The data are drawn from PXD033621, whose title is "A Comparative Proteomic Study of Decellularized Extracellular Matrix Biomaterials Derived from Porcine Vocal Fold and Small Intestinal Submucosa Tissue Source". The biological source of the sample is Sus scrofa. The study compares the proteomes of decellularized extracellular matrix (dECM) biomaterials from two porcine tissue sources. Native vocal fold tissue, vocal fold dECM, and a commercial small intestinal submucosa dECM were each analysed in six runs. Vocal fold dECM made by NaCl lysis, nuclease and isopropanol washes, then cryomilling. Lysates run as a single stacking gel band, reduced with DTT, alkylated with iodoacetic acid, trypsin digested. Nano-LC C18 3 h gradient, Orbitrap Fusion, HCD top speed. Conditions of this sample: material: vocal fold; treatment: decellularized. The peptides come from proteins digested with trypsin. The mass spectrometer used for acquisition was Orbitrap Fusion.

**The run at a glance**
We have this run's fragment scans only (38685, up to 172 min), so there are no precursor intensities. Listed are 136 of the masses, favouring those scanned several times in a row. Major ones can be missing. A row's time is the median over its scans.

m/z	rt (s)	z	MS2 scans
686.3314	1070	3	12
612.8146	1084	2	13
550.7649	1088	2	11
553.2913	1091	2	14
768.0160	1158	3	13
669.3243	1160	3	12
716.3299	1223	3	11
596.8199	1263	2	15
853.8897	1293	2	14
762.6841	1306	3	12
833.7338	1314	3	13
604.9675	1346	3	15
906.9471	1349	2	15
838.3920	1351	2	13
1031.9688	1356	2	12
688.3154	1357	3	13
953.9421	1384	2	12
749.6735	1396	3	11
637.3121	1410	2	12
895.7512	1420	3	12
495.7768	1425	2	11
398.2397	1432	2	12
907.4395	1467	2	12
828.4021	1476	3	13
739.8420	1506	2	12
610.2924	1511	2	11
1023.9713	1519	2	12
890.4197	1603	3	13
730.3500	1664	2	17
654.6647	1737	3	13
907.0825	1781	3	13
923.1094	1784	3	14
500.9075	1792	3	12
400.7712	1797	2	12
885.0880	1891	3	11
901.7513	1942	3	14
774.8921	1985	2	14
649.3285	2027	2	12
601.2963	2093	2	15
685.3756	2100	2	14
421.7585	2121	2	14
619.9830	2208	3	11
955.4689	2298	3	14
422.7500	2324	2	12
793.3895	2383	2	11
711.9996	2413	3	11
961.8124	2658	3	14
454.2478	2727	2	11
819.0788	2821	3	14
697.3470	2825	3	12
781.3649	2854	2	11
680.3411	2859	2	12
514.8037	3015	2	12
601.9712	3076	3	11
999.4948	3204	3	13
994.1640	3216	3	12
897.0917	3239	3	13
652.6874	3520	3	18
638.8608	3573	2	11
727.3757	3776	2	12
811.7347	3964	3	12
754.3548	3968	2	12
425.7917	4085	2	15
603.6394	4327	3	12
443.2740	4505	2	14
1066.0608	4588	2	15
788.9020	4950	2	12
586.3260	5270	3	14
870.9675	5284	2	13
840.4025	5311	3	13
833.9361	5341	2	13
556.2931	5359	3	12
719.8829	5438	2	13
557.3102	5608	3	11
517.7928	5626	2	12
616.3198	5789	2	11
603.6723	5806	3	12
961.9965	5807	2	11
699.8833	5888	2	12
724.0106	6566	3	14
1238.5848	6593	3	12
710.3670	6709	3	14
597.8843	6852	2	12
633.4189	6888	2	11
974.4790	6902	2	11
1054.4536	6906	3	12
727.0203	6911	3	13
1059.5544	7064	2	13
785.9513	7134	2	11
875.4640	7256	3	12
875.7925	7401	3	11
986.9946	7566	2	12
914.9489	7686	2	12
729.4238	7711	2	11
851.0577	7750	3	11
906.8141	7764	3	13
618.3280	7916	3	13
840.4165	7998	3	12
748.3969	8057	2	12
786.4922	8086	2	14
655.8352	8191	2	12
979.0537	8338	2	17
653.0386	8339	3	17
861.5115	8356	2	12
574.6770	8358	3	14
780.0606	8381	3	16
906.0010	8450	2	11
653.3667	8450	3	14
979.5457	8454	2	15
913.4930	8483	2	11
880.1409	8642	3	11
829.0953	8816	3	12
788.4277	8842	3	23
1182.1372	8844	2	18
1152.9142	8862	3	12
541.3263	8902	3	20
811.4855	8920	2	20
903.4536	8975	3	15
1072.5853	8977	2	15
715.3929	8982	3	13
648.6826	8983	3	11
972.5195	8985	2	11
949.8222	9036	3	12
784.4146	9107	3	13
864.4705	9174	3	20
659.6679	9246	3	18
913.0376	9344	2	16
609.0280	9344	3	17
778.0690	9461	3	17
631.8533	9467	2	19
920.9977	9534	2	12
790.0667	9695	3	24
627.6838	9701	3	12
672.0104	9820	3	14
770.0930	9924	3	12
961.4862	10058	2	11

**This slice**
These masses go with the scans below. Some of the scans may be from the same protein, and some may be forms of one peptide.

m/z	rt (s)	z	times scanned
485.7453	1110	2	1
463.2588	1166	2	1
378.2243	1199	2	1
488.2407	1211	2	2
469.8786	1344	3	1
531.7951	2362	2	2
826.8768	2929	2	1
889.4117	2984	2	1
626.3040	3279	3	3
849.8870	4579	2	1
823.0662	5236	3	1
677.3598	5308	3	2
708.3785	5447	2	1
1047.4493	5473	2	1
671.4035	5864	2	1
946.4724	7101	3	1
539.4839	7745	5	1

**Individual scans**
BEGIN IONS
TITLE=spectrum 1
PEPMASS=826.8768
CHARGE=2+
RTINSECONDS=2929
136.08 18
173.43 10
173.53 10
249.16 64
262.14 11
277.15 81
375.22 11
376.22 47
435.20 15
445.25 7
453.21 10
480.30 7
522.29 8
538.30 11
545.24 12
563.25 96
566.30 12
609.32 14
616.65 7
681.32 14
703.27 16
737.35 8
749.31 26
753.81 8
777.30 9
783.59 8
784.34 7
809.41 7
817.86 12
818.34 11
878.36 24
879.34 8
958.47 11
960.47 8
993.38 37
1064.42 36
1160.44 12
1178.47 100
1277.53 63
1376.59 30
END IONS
Potential peptides:
1) YLVVNADEGEPGTC(cm)K - very strong
What each peak is: Imm-Y = 136.08, a2 = 249.16, b2 = 277.15, b3 = 376.22, y5-H2O = 545.24, y5 = 563.25, y7 = 749.31, y8 = 878.36, y9 = 993.38, y10 = 1064.42, y11-H2O = 1160.44, y11 = 1178.47, y12 = 1277.53, y13 = 1376.59

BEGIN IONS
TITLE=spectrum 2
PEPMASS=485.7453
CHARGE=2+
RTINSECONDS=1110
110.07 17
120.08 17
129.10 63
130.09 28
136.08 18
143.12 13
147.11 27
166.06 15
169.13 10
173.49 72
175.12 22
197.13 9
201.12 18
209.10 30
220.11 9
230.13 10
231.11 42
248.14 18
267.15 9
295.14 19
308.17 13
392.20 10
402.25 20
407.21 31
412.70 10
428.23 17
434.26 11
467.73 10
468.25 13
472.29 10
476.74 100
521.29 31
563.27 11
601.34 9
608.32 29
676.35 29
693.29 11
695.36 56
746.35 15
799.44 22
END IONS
Potential peptides:
1) QFSSSSSIK - very strong
What each peak is: Imm-F = 120.08, y1-H2O = 129.10, y1-NH3 = 130.09, y1 = 147.11, a2 = 248.14, y4 = 434.26, prec-H2O++ = 476.74, y5 = 521.29, y6 = 608.32, b7-H2O = 693.29, y7 = 695.36

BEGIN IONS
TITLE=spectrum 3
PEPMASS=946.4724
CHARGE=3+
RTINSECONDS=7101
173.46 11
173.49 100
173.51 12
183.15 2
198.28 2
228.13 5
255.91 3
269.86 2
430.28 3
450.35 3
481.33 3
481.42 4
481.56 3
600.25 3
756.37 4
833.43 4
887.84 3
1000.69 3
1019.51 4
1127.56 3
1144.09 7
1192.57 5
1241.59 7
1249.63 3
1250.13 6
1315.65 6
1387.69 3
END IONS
Potential peptides:
1) NPNAM(ox)LVNLEEPLASTYQDVLYQAK - weak
What each peak is: b7 = 756.37, y9 = 1127.56, b11 = 1241.59, y11 = 1315.65

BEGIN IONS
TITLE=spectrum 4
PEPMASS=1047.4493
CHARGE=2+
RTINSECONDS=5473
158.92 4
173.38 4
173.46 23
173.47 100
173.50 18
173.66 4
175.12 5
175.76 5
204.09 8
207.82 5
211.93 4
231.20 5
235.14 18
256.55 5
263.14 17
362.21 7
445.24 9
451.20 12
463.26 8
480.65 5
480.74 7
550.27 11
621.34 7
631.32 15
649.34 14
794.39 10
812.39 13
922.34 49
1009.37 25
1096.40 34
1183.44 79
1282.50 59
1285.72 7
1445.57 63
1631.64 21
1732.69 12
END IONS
Potential peptides:
1) YVVTWYVSSSPC(cm)AAC(cm)ADR - very strong
What each peak is: y1 = 175.12, a2 = 235.14, b2 = 263.14, b3 = 362.21, b4-H2O = 445.24, internal-TWY = 451.20, b4 = 463.26, a5 = 621.34, b5-H2O = 631.32, b5 = 649.34, b6-H2O = 794.39, b6 = 812.39, y8 = 922.34, y9 = 1009.37, y10 = 1096.40, y11 = 1183.44, y12 = 1282.50, y13 = 1445.57, y14 = 1631.64, y15 = 1732.69

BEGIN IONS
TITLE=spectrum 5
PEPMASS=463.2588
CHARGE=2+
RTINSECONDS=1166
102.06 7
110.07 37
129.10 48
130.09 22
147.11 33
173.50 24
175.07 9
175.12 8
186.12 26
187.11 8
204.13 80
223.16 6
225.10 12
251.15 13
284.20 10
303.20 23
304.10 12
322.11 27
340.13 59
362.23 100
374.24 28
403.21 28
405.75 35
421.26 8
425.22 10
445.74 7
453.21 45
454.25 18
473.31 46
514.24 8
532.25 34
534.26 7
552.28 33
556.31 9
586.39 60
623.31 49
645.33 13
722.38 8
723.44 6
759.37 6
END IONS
Potential peptides:
1) SDHIVVQK - very strong
What each peak is: Imm-H = 110.07, y1-H2O = 129.10, y1-NH3 = 130.09, y1 = 147.11, a2 = 175.07, internal-HI-CO = 223.16, internal-HI = 251.15, b3-H2O = 322.11, b3 = 340.13, y6++ = 362.23, y3 = 374.24, a4 = 425.22, b4 = 453.21, prec-H2O++ = 454.25, y4 = 473.31, b5-H2O = 534.26, b5 = 552.28, y5 = 586.39, y6 = 723.44

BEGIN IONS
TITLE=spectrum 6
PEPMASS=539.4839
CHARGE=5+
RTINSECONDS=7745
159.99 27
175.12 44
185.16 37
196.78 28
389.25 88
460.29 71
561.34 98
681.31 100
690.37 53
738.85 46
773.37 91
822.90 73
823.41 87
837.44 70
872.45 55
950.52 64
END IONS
Potential peptides:
1) VKEDEDDKTVSDLAVVLFETATLR - strong
What each peak is: y1 = 175.12, y3 = 389.25, y4 = 460.29, y5 = 561.34, b12++ = 681.31, y6 = 690.37, b14++ = 773.37, b15++ = 822.90, y7 = 837.44, b16++ = 872.45, y8 = 950.52

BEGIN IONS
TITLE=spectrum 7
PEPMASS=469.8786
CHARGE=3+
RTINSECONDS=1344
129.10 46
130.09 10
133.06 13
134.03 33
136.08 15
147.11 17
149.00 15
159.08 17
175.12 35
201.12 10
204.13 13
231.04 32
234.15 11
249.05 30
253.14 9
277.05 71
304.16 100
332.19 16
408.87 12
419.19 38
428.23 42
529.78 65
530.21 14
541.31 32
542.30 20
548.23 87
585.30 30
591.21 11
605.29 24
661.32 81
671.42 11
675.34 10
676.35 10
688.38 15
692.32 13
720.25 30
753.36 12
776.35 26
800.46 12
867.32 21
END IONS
Potential peptides:
1) KGDEC(cm)EFLGHSK - very strong
What each peak is: y1-H2O = 129.10, y1-NH3 = 130.09, y1 = 147.11, y2 = 234.15, y4 = 428.23, y5 = 541.31, b5 = 591.21, y6 = 688.38, b6 = 720.25, b7 = 867.32

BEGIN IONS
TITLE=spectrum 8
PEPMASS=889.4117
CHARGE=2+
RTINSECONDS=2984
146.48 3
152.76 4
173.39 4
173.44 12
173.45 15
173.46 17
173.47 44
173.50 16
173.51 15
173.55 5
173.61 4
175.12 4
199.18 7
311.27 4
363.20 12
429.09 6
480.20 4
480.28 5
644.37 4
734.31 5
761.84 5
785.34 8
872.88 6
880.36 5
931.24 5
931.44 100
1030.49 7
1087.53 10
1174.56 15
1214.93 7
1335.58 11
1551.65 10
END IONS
Potential peptides:
1) LLSEC(cm)SGVPSDVQEEK - strong
What each peak is: a2 = 199.18, y8 = 931.44, y9 = 1030.49, y10 = 1087.53, y11 = 1174.56, y12 = 1335.58, y14 = 1551.65

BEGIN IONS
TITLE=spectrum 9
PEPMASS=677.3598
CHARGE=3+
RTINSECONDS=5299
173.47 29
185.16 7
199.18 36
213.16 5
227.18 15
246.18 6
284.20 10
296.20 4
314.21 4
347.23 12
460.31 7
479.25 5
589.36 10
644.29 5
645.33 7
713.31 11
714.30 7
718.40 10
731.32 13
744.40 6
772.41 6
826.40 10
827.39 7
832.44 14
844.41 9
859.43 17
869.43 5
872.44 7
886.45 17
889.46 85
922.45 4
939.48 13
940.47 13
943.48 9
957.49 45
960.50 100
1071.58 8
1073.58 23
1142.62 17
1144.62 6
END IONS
Potential peptides:
1) LISLTDENALAGNEELTVK - very strong
What each peak is: a2 = 199.18, b2 = 227.18, y2 = 246.18, b3-H2O = 296.20, b3 = 314.21, y3 = 347.23, y4 = 460.31, y5 = 589.36, y6 = 718.40, b7 = 772.41, y7 = 832.44, y8-NH3 = 872.44, b8 = 886.45, y8 = 889.46, b9-H2O = 939.48, b9-NH3 = 940.47, y9-NH3 = 943.48, b9 = 957.49, y9 = 960.50, y10 = 1073.58, y11 = 1144.62
Likely interfering peptide: LVAIVDVIDQNR [z=2] - b2 = 213.16, b3 = 284.20, y5 = 645.33, y6 = 744.40, y7 = 859.43, y9 = 1071.58, y10 = 1142.62

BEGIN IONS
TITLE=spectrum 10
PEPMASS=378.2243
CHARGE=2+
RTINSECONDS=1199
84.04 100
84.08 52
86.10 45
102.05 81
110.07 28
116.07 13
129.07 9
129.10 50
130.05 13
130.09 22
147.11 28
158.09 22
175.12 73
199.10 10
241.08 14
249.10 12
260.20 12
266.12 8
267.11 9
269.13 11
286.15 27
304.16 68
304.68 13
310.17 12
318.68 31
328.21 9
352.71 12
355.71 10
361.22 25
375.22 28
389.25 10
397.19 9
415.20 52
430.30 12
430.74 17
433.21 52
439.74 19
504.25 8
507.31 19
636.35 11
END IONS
Potential peptides:
1) TAHSVLK - very weak
What each peak is: Imm-K-NH3 = 84.08, Imm-L/I = 86.10, Imm-H = 110.07, y1-H2O = 129.10, y1-NH3 = 130.09, y1 = 147.11, b4++ = 199.10, y2 = 260.20, b4 = 397.19

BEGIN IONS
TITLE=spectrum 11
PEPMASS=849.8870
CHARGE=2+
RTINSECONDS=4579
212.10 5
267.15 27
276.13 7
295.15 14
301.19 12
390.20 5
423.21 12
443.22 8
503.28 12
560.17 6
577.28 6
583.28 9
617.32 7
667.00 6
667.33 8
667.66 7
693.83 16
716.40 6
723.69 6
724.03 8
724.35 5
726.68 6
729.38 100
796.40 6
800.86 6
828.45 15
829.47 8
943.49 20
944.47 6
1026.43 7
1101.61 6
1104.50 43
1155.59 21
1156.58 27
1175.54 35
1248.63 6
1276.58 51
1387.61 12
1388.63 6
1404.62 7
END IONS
Potential peptides:
1) FFQTAC(cm)DVPELQDK - very strong
What each peak is: a2 = 267.15, internal-FQ = 276.13, b2 = 295.15, y3 = 390.20, b3 = 423.21, y4 = 503.28, b5-H2O = 577.28, internal-PELQD = 583.28, y12-H2O++ = 693.83, y6 = 729.38, y7 = 828.45, y8 = 943.49, y9 = 1104.50, y10 = 1175.54, y11 = 1276.58, y12-NH3 = 1387.61

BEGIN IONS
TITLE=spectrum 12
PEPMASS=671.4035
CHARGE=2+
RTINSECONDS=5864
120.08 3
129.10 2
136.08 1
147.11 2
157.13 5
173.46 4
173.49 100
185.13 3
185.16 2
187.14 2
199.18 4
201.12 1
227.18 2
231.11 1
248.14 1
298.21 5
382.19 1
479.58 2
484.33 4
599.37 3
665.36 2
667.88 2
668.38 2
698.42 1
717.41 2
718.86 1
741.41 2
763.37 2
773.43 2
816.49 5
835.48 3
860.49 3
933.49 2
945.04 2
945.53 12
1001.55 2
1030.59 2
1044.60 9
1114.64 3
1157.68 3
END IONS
Potential peptides:
1) ALLVEVQLLESK - very strong
What each peak is: y1-H2O = 129.10, y1 = 147.11, a2 = 157.13, b2 = 185.13, b3 = 298.21, y6 = 717.41, y7 = 816.49, y8 = 945.53, y9 = 1044.60, y10 = 1157.68

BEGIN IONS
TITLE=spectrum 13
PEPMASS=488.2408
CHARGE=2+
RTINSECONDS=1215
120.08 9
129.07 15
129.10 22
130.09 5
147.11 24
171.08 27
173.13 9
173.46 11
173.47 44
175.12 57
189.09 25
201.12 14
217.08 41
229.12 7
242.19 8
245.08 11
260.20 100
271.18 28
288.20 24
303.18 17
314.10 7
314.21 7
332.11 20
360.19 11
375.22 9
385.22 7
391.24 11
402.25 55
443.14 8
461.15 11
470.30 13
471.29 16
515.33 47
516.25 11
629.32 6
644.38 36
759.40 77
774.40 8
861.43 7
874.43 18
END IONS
Potential peptides:
1) TDDEIVQR - very strong
What each peak is: y1 = 175.12, a2 = 189.09, b2 = 217.08, internal-DE = 245.08, y2 = 303.18, b3-H2O = 314.10, b3 = 332.11, y3-NH3 = 385.22, y3 = 402.25, b4-H2O = 443.14, b4 = 461.15, y4 = 515.33, y5 = 644.38, y6 = 759.40, y7 = 874.43

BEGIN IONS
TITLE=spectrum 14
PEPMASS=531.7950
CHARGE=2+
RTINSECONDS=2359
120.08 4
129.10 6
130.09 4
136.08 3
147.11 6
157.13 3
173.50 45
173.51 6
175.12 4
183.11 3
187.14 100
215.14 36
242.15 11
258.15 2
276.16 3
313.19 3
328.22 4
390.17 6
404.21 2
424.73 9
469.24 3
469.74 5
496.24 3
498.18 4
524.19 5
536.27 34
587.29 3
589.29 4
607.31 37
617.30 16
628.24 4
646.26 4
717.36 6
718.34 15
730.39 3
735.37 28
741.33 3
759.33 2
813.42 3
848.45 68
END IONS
Potential peptides:
1) TIIQAPYEK - very strong
What each peak is: y1-H2O = 129.10, y1-NH3 = 130.09, Imm-Y = 136.08, y1 = 147.11, a2 = 187.14, b2 = 215.14, internal-IQ = 242.15, y2-H2O = 258.15, y2 = 276.16, internal-IQA = 313.19, b3 = 328.22, internal-PYE = 390.17, y7++ = 424.73, y4 = 536.27, y5-H2O = 589.29, y5 = 607.31, y6-H2O = 717.36, y6-NH3 = 718.34, y6 = 735.37, y7 = 848.45

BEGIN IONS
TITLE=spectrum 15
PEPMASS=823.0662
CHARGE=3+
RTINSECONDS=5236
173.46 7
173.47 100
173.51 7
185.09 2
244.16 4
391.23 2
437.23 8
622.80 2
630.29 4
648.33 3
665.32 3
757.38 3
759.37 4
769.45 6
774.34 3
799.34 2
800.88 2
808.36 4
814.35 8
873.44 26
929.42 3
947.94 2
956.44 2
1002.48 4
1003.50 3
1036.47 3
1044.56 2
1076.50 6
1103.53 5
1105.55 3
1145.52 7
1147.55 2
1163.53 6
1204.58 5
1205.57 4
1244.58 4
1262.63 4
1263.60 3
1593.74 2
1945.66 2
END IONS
Potential peptides:
1) LTIHYEN(deam)GFSVTTEPQEGAFPK with an M+1 precursor - strong
What each peak is: y2 = 244.16, y3 = 391.23, y8++ = 437.23, b11-H2O++ = 622.80, internal-PQEGAF = 630.29, y6 = 648.33, b6 = 757.38, y7-NH3 = 759.37, y8 = 873.44, b8 = 929.42, y9 = 1002.48, b9 = 1076.50, y10 = 1103.53, b10-H2O = 1145.52, b10 = 1163.53, y11 = 1204.58, b11-H2O = 1244.58, b14 = 1593.74

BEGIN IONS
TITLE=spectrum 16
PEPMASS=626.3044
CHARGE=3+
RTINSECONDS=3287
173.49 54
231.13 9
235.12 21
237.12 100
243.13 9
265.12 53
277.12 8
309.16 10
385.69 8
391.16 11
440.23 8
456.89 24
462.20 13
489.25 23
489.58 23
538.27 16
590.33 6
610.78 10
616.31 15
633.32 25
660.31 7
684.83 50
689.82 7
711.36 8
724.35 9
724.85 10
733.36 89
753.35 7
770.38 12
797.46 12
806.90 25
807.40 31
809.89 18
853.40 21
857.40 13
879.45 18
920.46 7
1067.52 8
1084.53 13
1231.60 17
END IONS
Potential peptides:
1) TYFPHFNLSHGSDQVK - very strong
What each peak is: internal-PH = 235.12, a2 = 237.12, b2 = 265.12, y7++ = 385.69, y13+++ = 489.25, y13+++ isotope = 489.58, y14+++ = 538.27, y11++ = 616.31, y6 = 633.32, y12++ = 684.83, y13-H2O++ = 724.35, y13-NH3++ = 724.85, y13++ = 733.36, y7-NH3 = 753.35, y7 = 770.38, y14++ = 806.90, y14++ isotope = 807.40, y8 = 857.40, y10-NH3 = 1067.52, y10 = 1084.53, y11 = 1231.60

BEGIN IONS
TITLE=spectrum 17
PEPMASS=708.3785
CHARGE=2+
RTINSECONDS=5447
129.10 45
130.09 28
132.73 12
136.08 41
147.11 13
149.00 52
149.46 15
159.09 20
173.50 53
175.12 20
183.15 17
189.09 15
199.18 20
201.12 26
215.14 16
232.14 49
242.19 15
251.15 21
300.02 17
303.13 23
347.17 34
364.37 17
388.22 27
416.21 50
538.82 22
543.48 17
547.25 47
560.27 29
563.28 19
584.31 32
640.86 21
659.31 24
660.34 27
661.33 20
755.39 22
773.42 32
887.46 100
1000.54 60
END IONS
Potential peptides: no peptide assigned

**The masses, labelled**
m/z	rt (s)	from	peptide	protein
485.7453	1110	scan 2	QFSSSSSIK	Keratin, type I cytoskeletal 17 (A0A8D1JAB0) (or a close relative)
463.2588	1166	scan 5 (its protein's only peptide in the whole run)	SDHIVVQK	AP3B2 (rests on one peptide)
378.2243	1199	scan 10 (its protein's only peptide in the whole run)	TAHSVLK (only a guess)	LCN5, if the peptide is right (rests on one peptide)
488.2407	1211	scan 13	TDDEIVQR	a variant or close relative of HSP90B1
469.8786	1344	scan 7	KGDEC(cm)EFLGHSK	Elongation factor Tu (A0A4X1UAP2)
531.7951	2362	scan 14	TIIQAPYEK	Beta-1-syntrophin (A0A4X1T530)
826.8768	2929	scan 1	YLVVNADEGEPGTC(cm)K	NDUFV1
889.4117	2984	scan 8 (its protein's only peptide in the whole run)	LLSEC(cm)SGVPSDVQEEK	DHFR (rests on one peptide)
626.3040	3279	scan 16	TYFPHFNLSHGSDQVK	HBA (or a close relative)
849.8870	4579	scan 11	FFQTAC(cm)DVPELQDK	ZNF774
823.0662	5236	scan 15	LTIHYEN(deam)GFSVTTEPQEGAFPK with an M+1 precursor	Beta-1-syntrophin (A0A4X1T530)
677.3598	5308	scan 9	LISLTDENALAGNEELTVK	HSP90B1
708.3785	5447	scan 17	unknown	-
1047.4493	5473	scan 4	YVVTWYVSSSPC(cm)AAC(cm)ADR	APOBEC2
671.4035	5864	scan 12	ALLVEVQLLESK	26S proteasome non-ATPase regulatory subunit 11 (A0A480M6P1)
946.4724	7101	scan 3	NPNAM(ox)LVNLEEPLASTYQDVLYQAK (uncertain)	ZNF774, if the peptide is right
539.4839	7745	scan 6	VKEDEDDKTVSDLAVVLFETATLR	HSP90B1

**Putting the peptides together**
- Scans 6, 9 and 13: 3 peptides of Endoplasmin (HSP90B1, Q29092) or of its close relatives.
- Scans 14 and 15: 2 peptides of Beta-1-syntrophin (A0A4X1T530). These scans cover residues 459-489 of its 542 residues.